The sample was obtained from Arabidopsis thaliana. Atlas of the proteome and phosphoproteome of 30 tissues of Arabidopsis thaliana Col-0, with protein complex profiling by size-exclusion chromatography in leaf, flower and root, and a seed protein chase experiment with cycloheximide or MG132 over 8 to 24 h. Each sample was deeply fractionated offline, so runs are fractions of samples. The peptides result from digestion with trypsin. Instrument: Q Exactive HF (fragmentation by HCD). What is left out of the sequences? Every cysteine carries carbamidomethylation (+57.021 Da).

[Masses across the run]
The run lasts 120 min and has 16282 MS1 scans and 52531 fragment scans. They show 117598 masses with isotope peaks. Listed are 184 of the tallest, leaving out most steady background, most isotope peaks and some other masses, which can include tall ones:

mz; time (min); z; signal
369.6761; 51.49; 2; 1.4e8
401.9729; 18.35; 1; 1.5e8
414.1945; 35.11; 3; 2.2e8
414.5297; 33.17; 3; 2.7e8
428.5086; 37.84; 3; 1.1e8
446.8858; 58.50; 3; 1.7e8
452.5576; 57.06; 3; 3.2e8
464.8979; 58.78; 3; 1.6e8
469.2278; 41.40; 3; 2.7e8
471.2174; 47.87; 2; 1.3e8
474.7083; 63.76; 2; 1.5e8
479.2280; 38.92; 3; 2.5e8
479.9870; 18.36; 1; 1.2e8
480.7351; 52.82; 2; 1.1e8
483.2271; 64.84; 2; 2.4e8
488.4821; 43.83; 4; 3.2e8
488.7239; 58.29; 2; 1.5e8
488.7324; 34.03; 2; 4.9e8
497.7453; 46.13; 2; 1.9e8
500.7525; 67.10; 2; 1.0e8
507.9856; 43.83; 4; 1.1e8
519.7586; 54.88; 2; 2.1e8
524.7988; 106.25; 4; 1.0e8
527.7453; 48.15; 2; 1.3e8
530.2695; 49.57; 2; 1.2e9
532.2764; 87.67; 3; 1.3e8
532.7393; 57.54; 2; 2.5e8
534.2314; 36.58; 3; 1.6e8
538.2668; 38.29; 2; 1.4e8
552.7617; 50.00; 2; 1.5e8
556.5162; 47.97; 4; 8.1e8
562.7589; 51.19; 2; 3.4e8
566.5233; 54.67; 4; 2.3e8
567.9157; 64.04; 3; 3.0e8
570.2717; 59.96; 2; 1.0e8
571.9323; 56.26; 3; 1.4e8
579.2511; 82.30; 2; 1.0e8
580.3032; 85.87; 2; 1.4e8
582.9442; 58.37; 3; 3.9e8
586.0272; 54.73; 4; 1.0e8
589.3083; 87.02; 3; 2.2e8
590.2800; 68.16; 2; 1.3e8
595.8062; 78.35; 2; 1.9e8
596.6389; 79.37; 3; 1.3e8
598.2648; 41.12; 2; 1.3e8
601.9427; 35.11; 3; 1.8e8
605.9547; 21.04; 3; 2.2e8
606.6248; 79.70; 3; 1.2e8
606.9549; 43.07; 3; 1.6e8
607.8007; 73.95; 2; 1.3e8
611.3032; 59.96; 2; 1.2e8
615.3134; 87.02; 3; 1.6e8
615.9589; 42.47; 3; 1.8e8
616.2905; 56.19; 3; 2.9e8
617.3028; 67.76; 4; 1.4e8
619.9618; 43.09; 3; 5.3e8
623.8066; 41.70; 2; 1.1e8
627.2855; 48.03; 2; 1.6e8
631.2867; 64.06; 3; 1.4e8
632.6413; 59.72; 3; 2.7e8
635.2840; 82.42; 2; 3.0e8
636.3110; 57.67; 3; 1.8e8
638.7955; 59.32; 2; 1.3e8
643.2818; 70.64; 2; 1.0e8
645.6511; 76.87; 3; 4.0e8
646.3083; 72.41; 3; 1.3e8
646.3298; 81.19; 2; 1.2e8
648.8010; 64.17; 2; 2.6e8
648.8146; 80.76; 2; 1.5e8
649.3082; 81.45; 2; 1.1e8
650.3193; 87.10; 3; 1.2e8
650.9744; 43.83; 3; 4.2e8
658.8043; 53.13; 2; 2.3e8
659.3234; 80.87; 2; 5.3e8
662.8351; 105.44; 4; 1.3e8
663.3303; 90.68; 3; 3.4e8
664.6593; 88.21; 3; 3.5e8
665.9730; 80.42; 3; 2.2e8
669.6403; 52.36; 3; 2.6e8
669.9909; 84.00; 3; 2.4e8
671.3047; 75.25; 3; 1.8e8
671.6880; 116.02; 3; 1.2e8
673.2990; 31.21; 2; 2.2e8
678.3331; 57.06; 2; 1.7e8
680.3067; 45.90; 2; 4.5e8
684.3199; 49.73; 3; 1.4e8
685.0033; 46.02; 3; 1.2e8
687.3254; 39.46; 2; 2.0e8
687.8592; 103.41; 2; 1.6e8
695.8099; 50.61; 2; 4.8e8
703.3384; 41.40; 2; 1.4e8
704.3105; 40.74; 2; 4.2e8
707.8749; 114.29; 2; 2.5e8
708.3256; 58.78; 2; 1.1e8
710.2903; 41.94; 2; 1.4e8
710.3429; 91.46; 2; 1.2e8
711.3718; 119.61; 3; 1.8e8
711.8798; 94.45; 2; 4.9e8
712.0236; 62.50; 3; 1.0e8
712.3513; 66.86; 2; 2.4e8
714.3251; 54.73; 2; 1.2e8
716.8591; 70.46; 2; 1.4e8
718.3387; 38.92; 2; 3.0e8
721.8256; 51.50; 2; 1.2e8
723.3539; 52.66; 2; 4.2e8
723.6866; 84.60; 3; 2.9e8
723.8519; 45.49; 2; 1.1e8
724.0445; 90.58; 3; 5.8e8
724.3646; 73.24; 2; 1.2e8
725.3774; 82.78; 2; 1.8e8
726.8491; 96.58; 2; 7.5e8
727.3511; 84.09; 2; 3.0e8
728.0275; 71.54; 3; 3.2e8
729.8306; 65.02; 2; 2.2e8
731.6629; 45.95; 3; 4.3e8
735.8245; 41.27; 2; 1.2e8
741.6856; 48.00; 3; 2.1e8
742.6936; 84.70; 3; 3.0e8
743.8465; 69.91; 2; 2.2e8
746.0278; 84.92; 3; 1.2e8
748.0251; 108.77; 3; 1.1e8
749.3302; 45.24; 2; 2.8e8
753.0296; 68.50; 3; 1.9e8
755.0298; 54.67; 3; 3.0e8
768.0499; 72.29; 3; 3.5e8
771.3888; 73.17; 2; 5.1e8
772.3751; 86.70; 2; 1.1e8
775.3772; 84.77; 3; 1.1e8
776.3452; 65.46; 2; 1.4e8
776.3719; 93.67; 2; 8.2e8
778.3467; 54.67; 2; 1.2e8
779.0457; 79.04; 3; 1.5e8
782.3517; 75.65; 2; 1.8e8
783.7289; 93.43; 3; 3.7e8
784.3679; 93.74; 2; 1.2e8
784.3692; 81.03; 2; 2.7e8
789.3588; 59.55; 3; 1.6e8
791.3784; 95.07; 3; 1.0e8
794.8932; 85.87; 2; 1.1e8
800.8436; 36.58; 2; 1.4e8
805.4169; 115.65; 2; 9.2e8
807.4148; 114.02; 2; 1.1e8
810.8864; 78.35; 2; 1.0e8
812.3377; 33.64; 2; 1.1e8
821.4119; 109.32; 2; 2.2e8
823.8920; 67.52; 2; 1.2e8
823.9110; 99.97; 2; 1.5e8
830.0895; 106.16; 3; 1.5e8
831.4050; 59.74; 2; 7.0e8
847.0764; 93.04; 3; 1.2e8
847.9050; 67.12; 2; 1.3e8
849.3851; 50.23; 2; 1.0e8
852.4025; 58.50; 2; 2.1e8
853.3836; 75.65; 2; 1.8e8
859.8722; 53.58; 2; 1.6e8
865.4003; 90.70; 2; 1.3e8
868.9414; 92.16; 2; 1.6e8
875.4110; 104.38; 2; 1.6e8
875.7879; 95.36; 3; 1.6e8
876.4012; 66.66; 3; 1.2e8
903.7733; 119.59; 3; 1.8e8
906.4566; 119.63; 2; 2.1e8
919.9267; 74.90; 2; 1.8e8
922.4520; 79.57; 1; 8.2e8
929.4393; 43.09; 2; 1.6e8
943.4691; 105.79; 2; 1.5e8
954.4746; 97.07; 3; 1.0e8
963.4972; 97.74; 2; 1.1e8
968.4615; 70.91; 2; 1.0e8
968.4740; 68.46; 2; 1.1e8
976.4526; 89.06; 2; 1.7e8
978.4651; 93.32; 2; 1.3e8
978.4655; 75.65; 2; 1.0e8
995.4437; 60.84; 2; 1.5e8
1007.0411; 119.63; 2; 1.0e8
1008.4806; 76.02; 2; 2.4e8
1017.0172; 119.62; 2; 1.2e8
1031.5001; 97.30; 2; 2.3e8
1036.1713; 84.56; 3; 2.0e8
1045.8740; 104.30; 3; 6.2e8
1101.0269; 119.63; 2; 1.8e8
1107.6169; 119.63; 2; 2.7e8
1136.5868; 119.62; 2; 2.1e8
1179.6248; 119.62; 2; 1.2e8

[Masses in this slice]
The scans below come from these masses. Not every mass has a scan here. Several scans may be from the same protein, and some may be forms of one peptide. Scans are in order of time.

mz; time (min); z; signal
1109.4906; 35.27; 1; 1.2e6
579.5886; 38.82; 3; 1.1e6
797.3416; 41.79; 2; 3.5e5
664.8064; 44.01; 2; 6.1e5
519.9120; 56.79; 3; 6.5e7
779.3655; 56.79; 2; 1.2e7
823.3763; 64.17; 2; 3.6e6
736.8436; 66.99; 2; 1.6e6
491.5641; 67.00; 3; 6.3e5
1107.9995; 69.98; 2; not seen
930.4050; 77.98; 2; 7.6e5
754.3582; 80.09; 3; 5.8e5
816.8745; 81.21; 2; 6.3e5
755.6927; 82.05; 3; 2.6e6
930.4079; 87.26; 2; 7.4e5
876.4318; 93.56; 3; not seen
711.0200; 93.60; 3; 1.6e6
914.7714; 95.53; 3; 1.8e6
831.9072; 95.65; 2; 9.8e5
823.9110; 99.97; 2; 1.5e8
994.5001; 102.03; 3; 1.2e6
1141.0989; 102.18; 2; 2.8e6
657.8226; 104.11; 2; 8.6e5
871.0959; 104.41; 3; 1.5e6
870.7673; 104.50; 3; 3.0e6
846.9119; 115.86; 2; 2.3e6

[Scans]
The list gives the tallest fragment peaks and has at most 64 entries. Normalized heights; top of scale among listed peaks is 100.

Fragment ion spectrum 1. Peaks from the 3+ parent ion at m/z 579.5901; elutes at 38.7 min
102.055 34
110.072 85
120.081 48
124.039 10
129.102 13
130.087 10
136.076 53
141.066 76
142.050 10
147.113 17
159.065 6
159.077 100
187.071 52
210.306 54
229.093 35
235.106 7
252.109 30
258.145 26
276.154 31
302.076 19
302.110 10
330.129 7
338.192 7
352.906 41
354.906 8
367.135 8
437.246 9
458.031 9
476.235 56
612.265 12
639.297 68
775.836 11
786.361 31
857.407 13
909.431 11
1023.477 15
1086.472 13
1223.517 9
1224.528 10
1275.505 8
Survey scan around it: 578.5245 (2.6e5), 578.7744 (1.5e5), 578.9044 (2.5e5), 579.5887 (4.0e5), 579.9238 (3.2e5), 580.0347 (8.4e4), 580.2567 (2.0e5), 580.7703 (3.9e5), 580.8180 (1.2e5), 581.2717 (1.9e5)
Suggested sequence: GENNVHN[Deamidated]NAFYAEEK (prob. 0.55); else GENNVHNN[Deamidated]AFYAEEK (prob. 0.45)
Protein: Amine oxidase [copper-containing] zeta, peroxisomal (CuAOzeta, Q8L866)
Peak labels for the first candidate: {"147.113": "y1", "276.154": "y2", "476.235": "y4", "639.297": "y5", "786.361": "y6", "857.407": "y7", "1086.472": "y9", "1223.517": "y10", "612.265": "y10++", "775.836": "y13++", "187.071": "b2", "129.102": "y1-H2O", "130.087": "y1-NH3", "258.145": "y2-H2O", "159.077": "a2", "229.093": "internal NN", "235.106": "internal YA", "330.129": "internal AEE", "367.135": "internal HN[Deamidated]N", "102.055": "imm. E", "110.072": "imm. H", "120.081": "imm. F", "136.076": "imm. Y", "1224.528": "y10 M+1"}

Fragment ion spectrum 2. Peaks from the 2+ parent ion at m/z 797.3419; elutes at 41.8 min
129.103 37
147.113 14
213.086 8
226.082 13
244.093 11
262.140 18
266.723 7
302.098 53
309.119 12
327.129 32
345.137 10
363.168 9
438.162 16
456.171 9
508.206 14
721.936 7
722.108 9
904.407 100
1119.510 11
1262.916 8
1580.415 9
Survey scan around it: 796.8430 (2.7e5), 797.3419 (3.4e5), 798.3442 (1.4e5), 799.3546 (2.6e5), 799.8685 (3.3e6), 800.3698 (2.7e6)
Suggested sequence: ENTESQPEGIDMDK isolated at M+1 (prob. 0.99)
Protein: Transcription initiation factor TFIID subunit 1 (TAF1, Q8LRK9)
Peak labels: {"147.113": "y1", "262.140": "y2", "508.206": "y4", "904.407": "y8", "1119.510": "y10", "244.093": "b2", "345.137": "b3", "129.103": "y1-H2O", "226.082": "b2-H2O", "327.129": "b3-H2O", "456.171": "b4-H2O"}

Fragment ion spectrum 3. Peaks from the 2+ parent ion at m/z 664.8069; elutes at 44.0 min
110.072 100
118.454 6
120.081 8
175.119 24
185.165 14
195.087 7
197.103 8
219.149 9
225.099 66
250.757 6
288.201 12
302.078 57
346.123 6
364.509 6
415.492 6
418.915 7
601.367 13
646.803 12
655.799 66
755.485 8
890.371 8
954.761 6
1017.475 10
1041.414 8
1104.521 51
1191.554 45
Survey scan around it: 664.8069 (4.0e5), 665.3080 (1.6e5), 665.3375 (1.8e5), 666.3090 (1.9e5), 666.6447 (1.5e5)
Suggested sequence: HSSGDEDALEIR (prob. 0.99)
Protein: Serine/threonine-protein kinase ATR (AT9943_LOCUS20957, A0A7G2FGK9)
Peak labels: {"175.119": "y1", "288.201": "y2", "601.367": "y5", "1017.475": "y9", "1104.521": "y10", "1191.554": "y11", "225.099": "b2", "1041.414": "b10", "197.103": "a2", "655.799": "prec-H2O++", "110.072": "imm. H"}

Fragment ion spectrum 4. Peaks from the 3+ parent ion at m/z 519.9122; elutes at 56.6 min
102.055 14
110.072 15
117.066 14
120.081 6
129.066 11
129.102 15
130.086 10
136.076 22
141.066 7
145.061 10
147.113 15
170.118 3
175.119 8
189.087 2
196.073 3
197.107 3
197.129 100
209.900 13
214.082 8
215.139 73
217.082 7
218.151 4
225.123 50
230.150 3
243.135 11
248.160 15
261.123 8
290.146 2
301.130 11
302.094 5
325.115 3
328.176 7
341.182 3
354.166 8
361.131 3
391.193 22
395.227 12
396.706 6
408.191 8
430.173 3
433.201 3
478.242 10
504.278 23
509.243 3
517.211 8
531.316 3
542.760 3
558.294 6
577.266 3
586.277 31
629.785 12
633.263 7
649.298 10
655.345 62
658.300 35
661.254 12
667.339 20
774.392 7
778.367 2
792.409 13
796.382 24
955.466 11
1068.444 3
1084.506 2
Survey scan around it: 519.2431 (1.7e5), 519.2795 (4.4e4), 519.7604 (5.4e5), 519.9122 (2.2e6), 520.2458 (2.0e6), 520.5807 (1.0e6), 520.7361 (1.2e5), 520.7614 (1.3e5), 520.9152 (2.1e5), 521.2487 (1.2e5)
Suggested sequence: ELGSSEYHPYFTK (prob. 0.99)
Protein: MA3 DOMAIN-CONTAINING TRANSLATION REGULATORY FACTOR 1 (MRF1, Q94BR1)
Peak labels: {"147.113": "y1", "248.160": "y2", "395.227": "y3", "558.294": "y4", "655.345": "y5", "328.176": "y5++", "792.409": "y6", "396.706": "y6++", "955.466": "y7", "478.242": "y7++", "1084.506": "y8", "542.760": "y8++", "586.277": "y9++", "629.785": "y10++", "658.300": "y11++", "243.135": "b2", "129.102": "y1-H2O", "130.086": "y1-NH3", "230.150": "y2-H2O", "774.392": "y6-H2O", "577.266": "y9-H2O++", "649.298": "y11-H2O++", "225.123": "b2-H2O", "102.055": "a1", "215.139": "a2", "117.066": "internal GS-CO", "145.061": "internal GS", "189.087": "internal SE-CO", "217.082": "internal SE", "261.123": "internal PY", "301.130": "internal YH", "408.191": "internal PYF", "430.173": "internal EYH", "509.243": "internal PYFT", "110.072": "imm. H", "120.081": "imm. F", "136.076": "imm. Y"}
Likely also present: EIEYLTDR, 2+, precursor 519.76. Ions: y1 175.119, y2 290.146, y3 391.193, y4 504.278, y5 667.339, y6 796.382

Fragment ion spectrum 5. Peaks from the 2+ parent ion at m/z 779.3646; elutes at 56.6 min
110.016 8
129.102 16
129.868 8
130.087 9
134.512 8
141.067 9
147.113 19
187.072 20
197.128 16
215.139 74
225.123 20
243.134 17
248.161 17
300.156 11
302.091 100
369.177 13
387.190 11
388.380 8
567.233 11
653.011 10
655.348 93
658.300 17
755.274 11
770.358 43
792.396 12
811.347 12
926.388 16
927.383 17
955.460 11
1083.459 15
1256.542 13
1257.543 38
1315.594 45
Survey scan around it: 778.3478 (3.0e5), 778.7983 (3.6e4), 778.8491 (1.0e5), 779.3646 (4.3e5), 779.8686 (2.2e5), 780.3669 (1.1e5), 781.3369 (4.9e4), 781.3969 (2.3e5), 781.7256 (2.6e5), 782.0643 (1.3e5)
The same neutral mass as scan 4, in a different charge state and at about the same time. Recurring here: scan 4's b2, y1, y2, y5, y6, y7 and y11++.
Suggested sequence: ELGSSEYHPYFTK (prob. 0.99)
Protein: MA3 DOMAIN-CONTAINING TRANSLATION REGULATORY FACTOR 1 (MRF1, Q94BR1)
Peak labels: {"147.113": "y1", "248.161": "y2", "655.348": "y5", "792.396": "y6", "955.460": "y7", "1315.594": "y11", "658.300": "y11++", "243.134": "b2", "300.156": "b3", "387.190": "b4", "129.102": "y1-H2O", "130.087": "y1-NH3", "225.123": "b2-H2O", "369.177": "b4-H2O", "215.139": "a2", "770.358": "prec-H2O++"}

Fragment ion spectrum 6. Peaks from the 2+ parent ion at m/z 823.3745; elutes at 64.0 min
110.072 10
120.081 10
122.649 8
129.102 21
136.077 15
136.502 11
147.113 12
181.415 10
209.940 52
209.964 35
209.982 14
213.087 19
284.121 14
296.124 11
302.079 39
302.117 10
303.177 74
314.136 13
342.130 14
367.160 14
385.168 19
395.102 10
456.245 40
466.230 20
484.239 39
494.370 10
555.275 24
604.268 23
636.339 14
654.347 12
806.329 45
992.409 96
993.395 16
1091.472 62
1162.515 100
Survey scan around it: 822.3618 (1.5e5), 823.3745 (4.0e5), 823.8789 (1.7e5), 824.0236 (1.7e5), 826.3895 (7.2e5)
Suggested sequence: APDTVAVWSDADDQR (prob. 0.99)
Protein: Amine oxidase [copper-containing] zeta, peroxisomal (CuAOzeta, Q8L866)
Peak labels: {"303.177": "y2", "604.268": "y5", "806.329": "y7", "992.409": "y8", "1091.472": "y9", "1162.515": "y10", "284.121": "b3", "385.168": "b4", "484.239": "b5", "555.275": "b6", "654.347": "b7", "367.160": "b4-H2O", "466.230": "b5-H2O", "636.339": "b7-H2O", "456.245": "a5", "213.087": "internal PD", "296.124": "internal PDT-H2O", "314.136": "internal PDT"}

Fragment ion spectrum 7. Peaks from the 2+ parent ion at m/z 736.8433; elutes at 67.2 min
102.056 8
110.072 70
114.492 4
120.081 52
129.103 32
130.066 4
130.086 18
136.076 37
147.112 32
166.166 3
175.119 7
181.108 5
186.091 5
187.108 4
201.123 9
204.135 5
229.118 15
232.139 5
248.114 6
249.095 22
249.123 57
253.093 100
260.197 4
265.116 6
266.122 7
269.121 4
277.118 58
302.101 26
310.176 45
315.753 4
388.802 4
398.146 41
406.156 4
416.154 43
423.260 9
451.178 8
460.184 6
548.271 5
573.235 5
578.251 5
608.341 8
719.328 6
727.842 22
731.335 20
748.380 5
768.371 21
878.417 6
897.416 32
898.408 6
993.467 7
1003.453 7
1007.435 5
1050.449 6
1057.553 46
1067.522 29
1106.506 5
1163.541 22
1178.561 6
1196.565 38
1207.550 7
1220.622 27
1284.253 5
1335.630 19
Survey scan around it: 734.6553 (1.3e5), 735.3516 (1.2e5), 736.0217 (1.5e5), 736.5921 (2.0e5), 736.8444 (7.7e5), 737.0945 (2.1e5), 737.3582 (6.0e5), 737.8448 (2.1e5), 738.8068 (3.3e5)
Suggested sequence: QHTVEFPEWDGK (prob. 0.99)
Protein: tRNA-uridine aminocarboxypropyltransferase (AT9943_LOCUS22198, A0A7G2FGA9)
Peak labels: {"147.112": "y1", "204.135": "y2", "731.335": "y6", "878.417": "y7", "1007.435": "y8", "1106.506": "y9", "1207.550": "y10", "266.122": "b2", "129.103": "y1-H2O", "130.086": "y1-NH3", "187.108": "y2-NH3", "248.114": "b2-H2O", "249.095": "b2-NH3", "578.251": "b5-NH3", "727.842": "prec-H2O++", "102.056": "imm. E", "110.072": "imm. H", "120.081": "imm. F"}
Likely also present: HDYPSYSSLIYK, 2+, precursor 736.86. Ions: b2 253.093, y2 310.176, b3 416.154, y3 423.260, b9 1050.449, y9 1057.553, y11 1335.630

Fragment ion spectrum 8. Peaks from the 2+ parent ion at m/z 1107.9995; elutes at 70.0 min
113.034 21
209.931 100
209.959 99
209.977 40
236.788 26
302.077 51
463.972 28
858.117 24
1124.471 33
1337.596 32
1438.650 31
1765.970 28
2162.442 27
Suggested sequence: LLEEYETGGVTSEACQCIR (prob. 0.60)
Protein: MA3 DOMAIN-CONTAINING TRANSLATION REGULATORY FACTOR 1 (MRF1, Q94BR1), if the peptide is right
Peak labels: {"1124.471": "y9", "1337.596": "y12", "1438.650": "y13"}

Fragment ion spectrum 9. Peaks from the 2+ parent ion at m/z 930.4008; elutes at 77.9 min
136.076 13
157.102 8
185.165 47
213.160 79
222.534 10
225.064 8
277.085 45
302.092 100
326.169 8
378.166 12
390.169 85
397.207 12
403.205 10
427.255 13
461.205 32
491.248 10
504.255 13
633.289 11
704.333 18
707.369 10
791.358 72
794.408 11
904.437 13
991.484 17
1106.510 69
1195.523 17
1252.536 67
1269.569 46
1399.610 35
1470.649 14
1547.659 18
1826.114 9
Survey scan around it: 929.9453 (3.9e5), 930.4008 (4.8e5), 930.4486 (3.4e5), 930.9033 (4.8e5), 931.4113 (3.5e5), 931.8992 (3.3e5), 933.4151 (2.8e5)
Suggested sequence: M[Oxidation]ELAFGGNDDSGFNIEK (prob. 0.90)
Protein: CRAL-TRIO domain-containing protein (C24_LOCUS17361, A0A5S9XRC2)
Peak labels: {"707.369": "y6", "794.408": "y7", "1195.523": "y11", "1252.536": "y12", "1399.610": "y13", "1470.649": "y14", "277.085": "b2", "390.169": "b3", "461.205": "b4", "326.169": "b3-CH4SO", "397.207": "b4-CH4SO"}

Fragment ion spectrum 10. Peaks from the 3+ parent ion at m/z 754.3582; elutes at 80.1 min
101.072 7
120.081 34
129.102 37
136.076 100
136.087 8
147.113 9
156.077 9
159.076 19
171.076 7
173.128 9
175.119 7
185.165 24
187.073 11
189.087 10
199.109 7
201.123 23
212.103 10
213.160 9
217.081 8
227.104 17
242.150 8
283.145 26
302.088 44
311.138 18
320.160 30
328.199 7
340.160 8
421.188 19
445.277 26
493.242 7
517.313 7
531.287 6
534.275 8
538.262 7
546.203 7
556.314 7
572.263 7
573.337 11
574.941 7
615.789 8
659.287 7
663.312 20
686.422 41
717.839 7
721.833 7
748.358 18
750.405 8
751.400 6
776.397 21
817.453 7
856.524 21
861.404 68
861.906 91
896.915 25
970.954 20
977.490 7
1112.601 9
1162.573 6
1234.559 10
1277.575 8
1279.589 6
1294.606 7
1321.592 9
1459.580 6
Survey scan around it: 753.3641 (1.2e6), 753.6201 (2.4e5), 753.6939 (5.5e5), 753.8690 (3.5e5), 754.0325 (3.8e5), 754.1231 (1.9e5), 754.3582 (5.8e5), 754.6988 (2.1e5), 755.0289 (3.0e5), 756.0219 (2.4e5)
Suggested sequence: GVYFAPEFADETDGKDAASLR isolated at M+2 (prob. 0.90)
Protein: Serine/threonine-protein kinase ATR (AT9943_LOCUS20957, A0A7G2FGK9)
Peak labels: {"175.119": "y1", "517.313": "y5", "817.453": "y8", "1162.573": "y11", "1277.575": "y12", "748.358": "y14++", "861.404": "y16++", "896.915": "y17++", "320.160": "b3", "538.262": "b5", "129.102": "a2", "120.081": "imm. F", "136.076": "imm. Y", "861.906": "y16++ M+1"}

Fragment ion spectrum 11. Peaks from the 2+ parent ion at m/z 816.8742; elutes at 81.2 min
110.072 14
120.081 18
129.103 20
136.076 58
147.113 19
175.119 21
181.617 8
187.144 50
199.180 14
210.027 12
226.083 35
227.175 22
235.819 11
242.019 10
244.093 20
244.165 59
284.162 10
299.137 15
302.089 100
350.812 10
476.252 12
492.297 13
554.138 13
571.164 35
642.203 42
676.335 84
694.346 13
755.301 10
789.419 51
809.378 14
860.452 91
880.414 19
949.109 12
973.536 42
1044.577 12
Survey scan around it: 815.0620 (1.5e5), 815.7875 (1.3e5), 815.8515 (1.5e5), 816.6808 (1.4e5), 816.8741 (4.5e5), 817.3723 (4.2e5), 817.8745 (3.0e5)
Suggested sequence: ENDDDALAIAETMPK (prob. 0.99)
Protein: F-box protein SKIP19 (SKIP19, Q9M0U9)
Peak labels: {"147.113": "y1", "244.165": "y2", "476.252": "y4", "676.335": "y6", "789.419": "y7", "860.452": "y8", "973.536": "y9", "1044.577": "y10", "244.093": "b2", "129.103": "y1-H2O", "226.083": "b2-H2O", "571.164": "b5-H2O", "642.203": "b6-H2O"}

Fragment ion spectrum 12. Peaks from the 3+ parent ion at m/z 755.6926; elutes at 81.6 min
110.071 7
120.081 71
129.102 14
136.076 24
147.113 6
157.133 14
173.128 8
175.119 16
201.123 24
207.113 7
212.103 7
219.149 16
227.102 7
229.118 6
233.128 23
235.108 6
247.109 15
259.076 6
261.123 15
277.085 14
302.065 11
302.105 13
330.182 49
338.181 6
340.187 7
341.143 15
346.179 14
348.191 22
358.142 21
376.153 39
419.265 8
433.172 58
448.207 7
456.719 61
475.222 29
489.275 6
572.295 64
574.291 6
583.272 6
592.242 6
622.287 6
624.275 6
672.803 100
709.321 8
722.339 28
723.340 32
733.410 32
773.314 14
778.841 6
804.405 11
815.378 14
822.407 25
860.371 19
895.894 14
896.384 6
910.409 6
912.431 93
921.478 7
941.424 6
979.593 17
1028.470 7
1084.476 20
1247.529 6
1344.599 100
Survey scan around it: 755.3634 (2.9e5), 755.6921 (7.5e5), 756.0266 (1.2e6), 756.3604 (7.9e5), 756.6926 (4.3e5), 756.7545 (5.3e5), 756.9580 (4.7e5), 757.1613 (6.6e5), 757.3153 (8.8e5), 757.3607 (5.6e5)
Suggested sequence: LSFVEM[Oxidation]VVPYGDPNEPHYR (prob. 0.99)
Protein: Amine oxidase [copper-containing] zeta, peroxisomal (CuAOzeta, Q8L866)
Peak labels: {"175.119": "y1", "338.181": "y2", "572.295": "y4", "815.378": "y6", "912.431": "y7", "456.719": "y7++", "1084.476": "y9", "1247.529": "y10", "624.275": "y10++", "1344.599": "y11", "672.803": "y11++", "722.339": "y12++", "201.123": "b2", "348.191": "b3", "723.340": "b6", "822.407": "b7", "921.478": "b8", "448.207": "y7-NH3++", "330.182": "b3-H2O", "804.405": "b7-H2O", "173.128": "a2", "207.113": "internal SF-CO", "212.103": "internal PN", "227.102": "internal EP", "229.118": "internal VE", "233.128": "internal PY-CO", "235.108": "internal SF", "247.109": "internal M[Oxidation]V", "259.076": "internal EM[Oxidation]-H2O", "261.123": "internal PY", "277.085": "internal EM[Oxidation]", "341.143": "internal PNE", "346.179": "internal M[Oxidation]VV", "358.142": "internal VEM[Oxidation]-H2O", "376.153": "internal VEM[Oxidation]", "433.172": "internal PYGD", "475.222": "internal VEM[Oxidation]V", "110.071": "imm. H", "120.081": "imm. F", "136.076": "imm. Y"}

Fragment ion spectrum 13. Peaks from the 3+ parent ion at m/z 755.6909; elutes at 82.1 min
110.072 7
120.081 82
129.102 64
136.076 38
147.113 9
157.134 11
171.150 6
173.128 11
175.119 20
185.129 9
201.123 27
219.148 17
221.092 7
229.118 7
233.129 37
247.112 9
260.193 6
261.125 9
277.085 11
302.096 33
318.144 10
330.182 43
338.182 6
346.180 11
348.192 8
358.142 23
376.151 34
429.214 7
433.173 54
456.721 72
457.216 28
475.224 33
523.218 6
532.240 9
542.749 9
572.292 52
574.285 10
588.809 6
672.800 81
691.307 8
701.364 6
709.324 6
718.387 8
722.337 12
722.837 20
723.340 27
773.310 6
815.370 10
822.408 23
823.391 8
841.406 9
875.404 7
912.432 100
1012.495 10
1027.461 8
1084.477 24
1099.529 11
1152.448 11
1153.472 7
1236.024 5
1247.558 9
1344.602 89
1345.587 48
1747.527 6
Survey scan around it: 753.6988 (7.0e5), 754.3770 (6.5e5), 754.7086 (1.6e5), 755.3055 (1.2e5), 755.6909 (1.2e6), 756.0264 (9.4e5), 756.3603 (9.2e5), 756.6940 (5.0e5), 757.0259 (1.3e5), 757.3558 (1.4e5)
The same precursor as scan 12. Recurring here: scan 12's y4, y6, y7, y7++, y9, y11, y11++ and y12++.
Suggested sequence: LSFVEM[Oxidation]VVPYGDPNEPHYR (prob. 0.99)
Protein: Amine oxidase [copper-containing] zeta, peroxisomal (CuAOzeta, Q8L866)
Peak labels: {"175.119": "y1", "338.182": "y2", "572.292": "y4", "815.370": "y6", "912.432": "y7", "456.721": "y7++", "1027.461": "y8", "1084.477": "y9", "542.749": "y9++", "1247.558": "y10", "1344.602": "y11", "672.800": "y11++", "722.337": "y12++", "201.123": "b2", "348.192": "b3", "723.340": "b6", "822.408": "b7", "330.182": "b3-H2O", "173.128": "a2", "221.092": "internal YG", "229.118": "internal VE", "233.129": "internal PY-CO", "247.112": "internal M[Oxidation]V", "261.125": "internal PY", "277.085": "internal EM[Oxidation]", "318.144": "internal PYG", "346.180": "internal M[Oxidation]VV", "358.142": "internal VEM[Oxidation]-H2O", "376.151": "internal VEM[Oxidation]", "433.173": "internal PYGD", "475.224": "internal VEM[Oxidation]V", "523.218": "internal FVEM[Oxidation]", "110.072": "imm. H", "120.081": "imm. F", "136.076": "imm. Y", "722.837": "y12++ M+1"}

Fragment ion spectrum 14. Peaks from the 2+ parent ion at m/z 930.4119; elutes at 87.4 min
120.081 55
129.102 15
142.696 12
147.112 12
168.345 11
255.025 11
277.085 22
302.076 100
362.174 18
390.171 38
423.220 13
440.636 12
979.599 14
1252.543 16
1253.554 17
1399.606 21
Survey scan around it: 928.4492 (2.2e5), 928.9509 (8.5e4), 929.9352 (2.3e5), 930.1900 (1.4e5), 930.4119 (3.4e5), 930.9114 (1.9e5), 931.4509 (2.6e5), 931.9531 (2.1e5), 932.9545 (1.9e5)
The same precursor as scan 9, but 10 min later. The peaks in common include scan 9's b2, b3, y12 and y13.
Suggested sequence: M[Oxidation]ELAFGGNDDSGFNIEK (prob. 0.90)
Protein: CRAL-TRIO domain-containing protein (C24_LOCUS17361, A0A5S9XRC2)
Peak labels: {"147.112": "y1", "1252.543": "y12", "1399.606": "y13", "277.085": "b2", "390.171": "b3", "129.102": "y1-H2O", "362.174": "a3", "120.081": "imm. F", "1253.554": "y12 M+1"}

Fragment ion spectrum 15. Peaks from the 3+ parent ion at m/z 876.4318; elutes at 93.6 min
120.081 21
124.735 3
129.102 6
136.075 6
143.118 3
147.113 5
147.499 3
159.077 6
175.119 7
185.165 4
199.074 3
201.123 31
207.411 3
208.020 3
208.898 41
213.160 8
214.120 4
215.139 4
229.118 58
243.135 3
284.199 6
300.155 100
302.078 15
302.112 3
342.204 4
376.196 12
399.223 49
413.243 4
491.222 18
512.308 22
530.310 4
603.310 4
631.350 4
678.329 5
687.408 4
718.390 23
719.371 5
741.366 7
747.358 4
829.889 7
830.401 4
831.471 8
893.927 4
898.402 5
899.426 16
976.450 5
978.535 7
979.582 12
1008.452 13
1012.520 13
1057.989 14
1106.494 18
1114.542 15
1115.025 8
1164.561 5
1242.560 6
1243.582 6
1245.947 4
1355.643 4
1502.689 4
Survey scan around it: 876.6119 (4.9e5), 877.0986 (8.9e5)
Suggested sequence: DLAVLVNDQGVM[Oxidation]IDDIGTHIDNSR isolated at M+1 (prob. 0.99)
Protein: Syntaxin-22 (SYP22, P93654)
Peak labels: {"175.119": "y1", "376.196": "y3", "491.222": "y4", "741.366": "y6", "899.426": "y8", "1012.520": "y9", "1242.560": "y11", "1355.643": "y12", "678.329": "y12++", "1502.689": "y13", "829.889": "y15++", "893.927": "y16++", "1008.452": "y18++", "1057.989": "y19++", "1114.542": "y20++", "229.118": "b2", "300.155": "b3", "399.223": "b4", "512.308": "b5", "201.123": "a2", "159.077": "internal GT", "185.165": "internal VL-CO", "213.160": "internal VL", "214.120": "internal VN", "284.199": "internal LAV"}

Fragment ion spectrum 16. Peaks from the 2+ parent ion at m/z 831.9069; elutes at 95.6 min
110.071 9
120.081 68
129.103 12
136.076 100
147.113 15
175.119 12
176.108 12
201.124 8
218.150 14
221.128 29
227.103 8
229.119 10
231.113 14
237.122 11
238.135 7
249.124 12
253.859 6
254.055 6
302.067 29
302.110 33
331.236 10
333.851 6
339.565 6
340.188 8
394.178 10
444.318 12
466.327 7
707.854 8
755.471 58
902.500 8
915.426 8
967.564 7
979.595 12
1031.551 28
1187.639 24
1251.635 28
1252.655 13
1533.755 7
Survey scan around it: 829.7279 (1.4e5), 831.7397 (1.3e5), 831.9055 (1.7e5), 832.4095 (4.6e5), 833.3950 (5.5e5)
Suggested sequence: FTYGYEM[Oxidation]PVDILAK (prob. 0.99)
Protein: Proteasome subunit alpha type-6-A (PAA1, O81146)
Peak labels: {"147.113": "y1", "218.150": "y2", "331.236": "y3", "444.318": "y4", "755.471": "y7", "902.500": "y8", "1031.551": "y9", "1251.635": "y11", "707.854": "y12++", "249.124": "b2", "129.103": "y1-H2O", "201.124": "y2-NH3", "1187.639": "y11-CH4SO", "231.113": "b2-H2O", "394.178": "b3-H2O", "221.128": "a2", "229.119": "internal DI", "120.081": "imm. F", "136.076": "imm. Y"}

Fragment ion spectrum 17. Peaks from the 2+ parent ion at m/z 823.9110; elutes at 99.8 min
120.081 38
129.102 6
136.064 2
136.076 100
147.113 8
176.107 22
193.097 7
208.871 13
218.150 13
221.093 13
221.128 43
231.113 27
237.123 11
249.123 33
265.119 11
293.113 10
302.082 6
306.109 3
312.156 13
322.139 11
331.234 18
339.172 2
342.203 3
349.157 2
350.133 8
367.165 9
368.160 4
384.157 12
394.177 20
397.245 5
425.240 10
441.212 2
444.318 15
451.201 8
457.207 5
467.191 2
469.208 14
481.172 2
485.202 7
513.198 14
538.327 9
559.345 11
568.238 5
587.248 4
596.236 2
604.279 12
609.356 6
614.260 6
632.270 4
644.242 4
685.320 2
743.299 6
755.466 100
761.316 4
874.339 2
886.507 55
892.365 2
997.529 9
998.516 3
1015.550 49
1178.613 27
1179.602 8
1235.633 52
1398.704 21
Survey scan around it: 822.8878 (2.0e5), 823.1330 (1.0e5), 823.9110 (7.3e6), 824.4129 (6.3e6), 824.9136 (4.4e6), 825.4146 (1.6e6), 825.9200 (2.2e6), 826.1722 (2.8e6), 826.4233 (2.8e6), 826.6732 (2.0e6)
Against scan 16, this peptide measures about 15.99 Da lighter. Shared peaks include scan 16's b2, y1, y2, y3, y4 and y7. Shifted by that mass: scan 16's y8 to 886.507, y9 to 1015.550, y11 to 1235.633.
Suggested sequence: FTYGYEMPVDILAK (prob. 0.99)
Protein: Proteasome subunit alpha type-6-A (PAA1, O81146)
Peak labels: {"147.113": "y1", "218.150": "y2", "331.234": "y3", "444.318": "y4", "559.345": "y5", "755.466": "y7", "886.507": "y8", "1015.550": "y9", "1178.613": "y10", "1235.633": "y11", "1398.704": "y12", "249.123": "b2", "469.208": "b4", "632.270": "b5", "761.316": "b6", "129.102": "y1-H2O", "998.516": "y9-NH3", "231.113": "b2-H2O", "394.177": "b3-H2O", "451.201": "b4-H2O", "614.260": "b5-H2O", "743.299": "b6-H2O", "874.339": "b7-H2O", "221.128": "a2", "441.212": "a4", "604.279": "a5", "193.097": "internal YG-CO", "221.093": "internal YG", "237.123": "internal TY-CO", "265.119": "internal TY", "293.113": "internal YE", "312.156": "internal PVD", "322.139": "internal TYG", "342.203": "internal DIL", "350.133": "internal GYE", "384.157": "internal YGY", "425.240": "internal PVDI", "481.172": "internal GYEM", "485.202": "internal TYGY", "513.198": "internal YGYE", "538.327": "internal PVDIL", "609.356": "internal PVDILA", "120.081": "imm. F", "136.076": "imm. Y"}

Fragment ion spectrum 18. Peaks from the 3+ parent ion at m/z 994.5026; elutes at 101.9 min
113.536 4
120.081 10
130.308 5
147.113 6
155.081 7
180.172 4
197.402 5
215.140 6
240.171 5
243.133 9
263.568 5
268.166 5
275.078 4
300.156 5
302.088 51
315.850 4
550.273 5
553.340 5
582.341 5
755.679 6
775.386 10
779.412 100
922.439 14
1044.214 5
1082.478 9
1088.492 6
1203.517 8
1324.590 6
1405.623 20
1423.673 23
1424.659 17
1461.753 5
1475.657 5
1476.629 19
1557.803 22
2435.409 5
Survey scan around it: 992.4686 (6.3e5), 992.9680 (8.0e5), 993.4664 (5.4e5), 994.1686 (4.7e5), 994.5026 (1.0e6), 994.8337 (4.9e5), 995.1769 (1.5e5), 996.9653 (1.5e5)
Suggested sequence: FSEGKQEFELEVPPGSALLFPSEESVK isolated at M+1 (prob. 0.60)
Protein: tRNA-uridine aminocarboxypropyltransferase (AT9943_LOCUS22198, A0A7G2FGA9), if the peptide is right
Peak labels: {"147.113": "y1", "775.386": "y7", "922.439": "y8", "1557.803": "y15", "779.412": "y15++", "1082.478": "b9", "1324.590": "b11", "1423.673": "b12", "155.081": "internal PG", "215.140": "internal EL-CO", "243.133": "internal EL", "120.081": "imm. F"}

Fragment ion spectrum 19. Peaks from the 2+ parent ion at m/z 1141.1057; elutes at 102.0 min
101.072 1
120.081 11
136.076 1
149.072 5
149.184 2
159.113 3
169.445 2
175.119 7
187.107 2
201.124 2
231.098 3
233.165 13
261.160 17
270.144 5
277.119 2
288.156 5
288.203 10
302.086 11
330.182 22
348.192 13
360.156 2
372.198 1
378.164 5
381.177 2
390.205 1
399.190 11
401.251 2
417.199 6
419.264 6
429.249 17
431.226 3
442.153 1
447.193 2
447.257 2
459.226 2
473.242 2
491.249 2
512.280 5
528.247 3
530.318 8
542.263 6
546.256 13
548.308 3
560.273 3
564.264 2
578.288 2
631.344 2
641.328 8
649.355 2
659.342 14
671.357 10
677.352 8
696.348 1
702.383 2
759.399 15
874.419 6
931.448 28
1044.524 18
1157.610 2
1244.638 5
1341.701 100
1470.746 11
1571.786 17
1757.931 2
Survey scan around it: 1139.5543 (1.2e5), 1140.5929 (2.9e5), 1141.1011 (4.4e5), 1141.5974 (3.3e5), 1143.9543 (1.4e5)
Suggested sequence: LSSEQAASGVKVDPTTIGKYAR isolated at M+3 (prob. 0.65)
Protein: Transcription initiation factor TFIID subunit 1 (TAF1, Q8LRK9), if the peptide is right
Peak labels: {"175.119": "y1", "201.124": "b2", "288.156": "b3", "417.199": "b4", "1157.610": "b12", "1470.746": "b15", "1571.786": "b16", "270.144": "b3-H2O", "399.190": "b4-H2O", "101.072": "imm. Q", "136.076": "imm. Y"}

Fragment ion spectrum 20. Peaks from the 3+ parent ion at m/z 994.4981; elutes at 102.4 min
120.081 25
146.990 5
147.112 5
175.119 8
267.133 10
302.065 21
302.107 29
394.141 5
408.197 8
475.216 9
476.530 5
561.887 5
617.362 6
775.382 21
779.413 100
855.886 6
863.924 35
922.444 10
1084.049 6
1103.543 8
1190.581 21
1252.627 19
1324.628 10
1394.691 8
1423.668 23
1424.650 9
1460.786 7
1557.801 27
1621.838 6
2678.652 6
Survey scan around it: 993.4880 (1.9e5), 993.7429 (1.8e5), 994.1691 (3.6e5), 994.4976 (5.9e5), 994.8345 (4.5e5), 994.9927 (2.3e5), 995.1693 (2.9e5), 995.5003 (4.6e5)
Suggested sequence: FSEGKQEFELEVPPGSALLFPSEESVK isolated at M+1 (prob. 0.60)
Protein: tRNA-uridine aminocarboxypropyltransferase (AT9943_LOCUS22198, A0A7G2FGA9), if the peptide is right
Peak labels: {"147.112": "y1", "775.382": "y7", "922.444": "y8", "1460.786": "y14", "1557.801": "y15", "779.413": "y15++", "1324.628": "b11", "1423.668": "b12", "1103.543": "b20++", "120.081": "imm. F"}

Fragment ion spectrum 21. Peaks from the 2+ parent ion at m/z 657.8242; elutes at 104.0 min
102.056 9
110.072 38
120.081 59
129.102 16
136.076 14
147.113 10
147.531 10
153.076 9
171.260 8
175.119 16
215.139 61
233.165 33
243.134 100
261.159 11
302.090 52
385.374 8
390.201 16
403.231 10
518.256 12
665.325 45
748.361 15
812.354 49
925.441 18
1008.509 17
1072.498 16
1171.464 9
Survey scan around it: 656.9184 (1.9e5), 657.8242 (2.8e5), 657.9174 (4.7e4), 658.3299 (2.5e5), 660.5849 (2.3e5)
Suggested sequence: LEFLM[Oxidation]FDLDR (prob. 0.99)
Protein: Serine/threonine-protein kinase ATR (AT9943_LOCUS20957, A0A7G2FGK9)
Peak labels: {"175.119": "y1", "403.231": "y3", "518.256": "y4", "665.325": "y5", "812.354": "y6", "925.441": "y7", "1072.498": "y8", "243.134": "b2", "390.201": "b3", "748.361": "y6-CH4SO", "1008.509": "y8-CH4SO", "215.139": "a2", "233.165": "internal FL-CO", "261.159": "internal FL", "102.056": "imm. E", "120.081": "imm. F"}

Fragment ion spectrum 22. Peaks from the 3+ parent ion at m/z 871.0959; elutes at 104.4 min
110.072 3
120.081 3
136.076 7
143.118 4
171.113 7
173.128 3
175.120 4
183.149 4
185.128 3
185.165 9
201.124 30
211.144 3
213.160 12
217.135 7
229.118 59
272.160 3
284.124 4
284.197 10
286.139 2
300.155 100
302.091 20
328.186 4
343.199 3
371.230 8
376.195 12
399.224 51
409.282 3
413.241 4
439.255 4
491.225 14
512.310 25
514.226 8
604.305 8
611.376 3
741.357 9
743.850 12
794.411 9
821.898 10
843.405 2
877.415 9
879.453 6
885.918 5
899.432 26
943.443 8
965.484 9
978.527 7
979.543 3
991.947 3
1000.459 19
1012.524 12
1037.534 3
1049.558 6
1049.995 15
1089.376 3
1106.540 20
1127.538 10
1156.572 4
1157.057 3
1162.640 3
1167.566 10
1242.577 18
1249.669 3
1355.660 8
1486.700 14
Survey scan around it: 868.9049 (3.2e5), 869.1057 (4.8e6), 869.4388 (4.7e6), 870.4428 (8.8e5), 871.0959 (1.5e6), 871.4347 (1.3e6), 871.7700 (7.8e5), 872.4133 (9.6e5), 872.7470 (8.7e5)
Suggested sequence: DLAVLVNDQGVMIDDIGTHIDNSR isolated at M+1 (prob. 0.99)
Protein: Syntaxin-22 (SYP22, P93654)
Peak labels: {"175.120": "y1", "376.195": "y3", "491.225": "y4", "604.305": "y5", "741.357": "y6", "899.432": "y8", "1012.524": "y9", "1127.538": "y10", "1242.577": "y11", "1355.660": "y12", "1486.700": "y13", "743.850": "y13++", "821.898": "y15++", "885.918": "y16++", "943.443": "y17++", "1000.459": "y18++", "1049.995": "y19++", "1106.540": "y20++", "229.118": "b2", "300.155": "b3", "399.224": "b4", "512.310": "b5", "611.376": "b6", "877.415": "y16-NH3++", "991.947": "y18-NH3++", "201.124": "a2", "272.160": "a3", "371.230": "a4", "143.118": "internal AV-CO", "171.113": "internal AV", "185.128": "internal LA", "185.165": "internal VL-CO", "213.160": "internal VL", "284.197": "internal LAV", "286.139": "internal DIG", "110.072": "imm. H"}

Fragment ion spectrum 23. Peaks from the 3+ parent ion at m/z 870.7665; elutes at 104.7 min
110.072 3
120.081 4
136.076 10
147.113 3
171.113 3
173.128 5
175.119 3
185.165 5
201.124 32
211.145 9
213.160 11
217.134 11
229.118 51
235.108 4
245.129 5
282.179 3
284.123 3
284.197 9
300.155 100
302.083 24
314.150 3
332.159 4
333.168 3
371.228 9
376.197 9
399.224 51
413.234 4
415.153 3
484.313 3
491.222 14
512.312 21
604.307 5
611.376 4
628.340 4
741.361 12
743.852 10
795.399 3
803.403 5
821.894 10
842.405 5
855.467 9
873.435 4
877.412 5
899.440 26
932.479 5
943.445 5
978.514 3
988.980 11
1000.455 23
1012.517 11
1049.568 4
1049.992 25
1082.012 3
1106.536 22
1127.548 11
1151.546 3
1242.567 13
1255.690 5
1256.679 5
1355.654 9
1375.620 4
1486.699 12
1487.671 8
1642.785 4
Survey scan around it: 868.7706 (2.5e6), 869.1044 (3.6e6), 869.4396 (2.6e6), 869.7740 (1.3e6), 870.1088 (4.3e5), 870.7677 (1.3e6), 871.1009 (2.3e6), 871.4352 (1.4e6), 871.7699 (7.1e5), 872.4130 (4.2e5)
Suggested sequence: DLAVLVNDQGVMIDDIGTHIDNSR (prob. 0.99)
Protein: Syntaxin-22 (SYP22, P93654)
Peak labels: {"175.119": "y1", "376.197": "y3", "491.222": "y4", "604.307": "y5", "741.361": "y6", "842.405": "y7", "899.440": "y8", "1012.517": "y9", "1127.548": "y10", "1242.567": "y11", "1355.654": "y12", "1486.699": "y13", "743.852": "y13++", "1642.785": "y15", "821.894": "y15++", "943.445": "y17++", "1000.455": "y18++", "1049.992": "y19++", "1106.536": "y20++", "229.118": "b2", "300.155": "b3", "399.224": "b4", "512.312": "b5", "611.376": "b6", "245.129": "y2-NH3", "877.412": "y16-NH3++", "201.124": "a2", "371.228": "a4", "484.313": "a5", "171.113": "internal AV", "185.165": "internal VL-CO", "213.160": "internal VL", "284.197": "internal LAV", "110.072": "imm. H"}

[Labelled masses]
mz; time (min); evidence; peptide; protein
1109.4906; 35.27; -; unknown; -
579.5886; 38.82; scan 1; GENNVHN[Deamidated]NAFYAEEK (site uncertain); CuAOzeta
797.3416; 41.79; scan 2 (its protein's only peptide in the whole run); ENTESQPEGIDMDK isolated at M+1; TAF1 (rests on one peptide)
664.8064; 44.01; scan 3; HSSGDEDALEIR; Serine/threonine-protein kinase ATR (A0A7G2FGK9)
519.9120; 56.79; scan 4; ELGSSEYHPYFTK; MRF1
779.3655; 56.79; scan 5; ELGSSEYHPYFTK; MRF1
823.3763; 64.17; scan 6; APDTVAVWSDADDQR; CuAOzeta
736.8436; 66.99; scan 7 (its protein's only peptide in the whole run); QHTVEFPEWDGK; tRNA-uridine aminocarboxypropyltransferase (A0A7G2FGA9) (rests on one peptide)
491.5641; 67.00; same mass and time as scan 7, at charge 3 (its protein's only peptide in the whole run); QHTVEFPEWDGK; tRNA-uridine aminocarboxypropyltransferase (A0A7G2FGA9) (rests on one peptide)
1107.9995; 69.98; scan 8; LLEEYETGGVTSEACQCIR (uncertain); MRF1, if the peptide is right
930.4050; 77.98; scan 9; M[Oxidation]ELAFGGNDDSGFNIEK; CRAL-TRIO domain-containing protein (A0A5S9XRC2)
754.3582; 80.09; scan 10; GVYFAPEFADETDGKDAASLR isolated at M+2; Serine/threonine-protein kinase ATR (A0A7G2FGK9)
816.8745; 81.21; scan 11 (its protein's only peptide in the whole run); ENDDDALAIAETMPK; SKIP19 (rests on one peptide)
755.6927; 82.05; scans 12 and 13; LSFVEM[Oxidation]VVPYGDPNEPHYR; CuAOzeta
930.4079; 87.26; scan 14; M[Oxidation]ELAFGGNDDSGFNIEK; CRAL-TRIO domain-containing protein (A0A5S9XRC2)
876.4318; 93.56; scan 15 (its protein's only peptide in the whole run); DLAVLVNDQGVM[Oxidation]IDDIGTHIDNSR isolated at M+1; SYP22 (rests on one peptide)
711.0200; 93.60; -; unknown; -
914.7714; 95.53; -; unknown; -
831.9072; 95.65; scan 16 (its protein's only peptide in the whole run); FTYGYEM[Oxidation]PVDILAK; PAA1 (rests on one peptide)
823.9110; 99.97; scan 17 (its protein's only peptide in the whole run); FTYGYEMPVDILAK; PAA1 (rests on one peptide)
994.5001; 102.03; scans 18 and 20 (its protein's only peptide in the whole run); FSEGKQEFELEVPPGSALLFPSEESVK isolated at M+1 (uncertain); tRNA-uridine aminocarboxypropyltransferase (A0A7G2FGA9), if the peptide is right (rests on one peptide)
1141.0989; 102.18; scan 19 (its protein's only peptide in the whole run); LSSEQAASGVKVDPTTIGKYAR isolated at M+3 (uncertain); TAF1, if the peptide is right (rests on one peptide)
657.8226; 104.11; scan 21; LEFLM[Oxidation]FDLDR; Serine/threonine-protein kinase ATR (A0A7G2FGK9)
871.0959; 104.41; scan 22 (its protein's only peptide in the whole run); DLAVLVNDQGVMIDDIGTHIDNSR isolated at M+1; SYP22 (rests on one peptide)
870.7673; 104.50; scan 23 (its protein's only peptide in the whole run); DLAVLVNDQGVMIDDIGTHIDNSR; SYP22 (rests on one peptide)
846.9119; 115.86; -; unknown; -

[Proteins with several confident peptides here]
- Scans 1, 6, 12 and 13: 3 peptides of Amine oxidase [copper-containing] zeta, peroxisomal (CuAOzeta, Q8L866). These scans cover residues 27-41, 389-407 and 580-594 of its 776 residues.
- Scans 3, 10 and 21: 3 peptides of Serine/threonine-protein kinase ATR (AT9943_LOCUS20957, A0A7G2FGK9). These scans cover residues 305-314, 390-401 and 801-821 of its 3178 residues.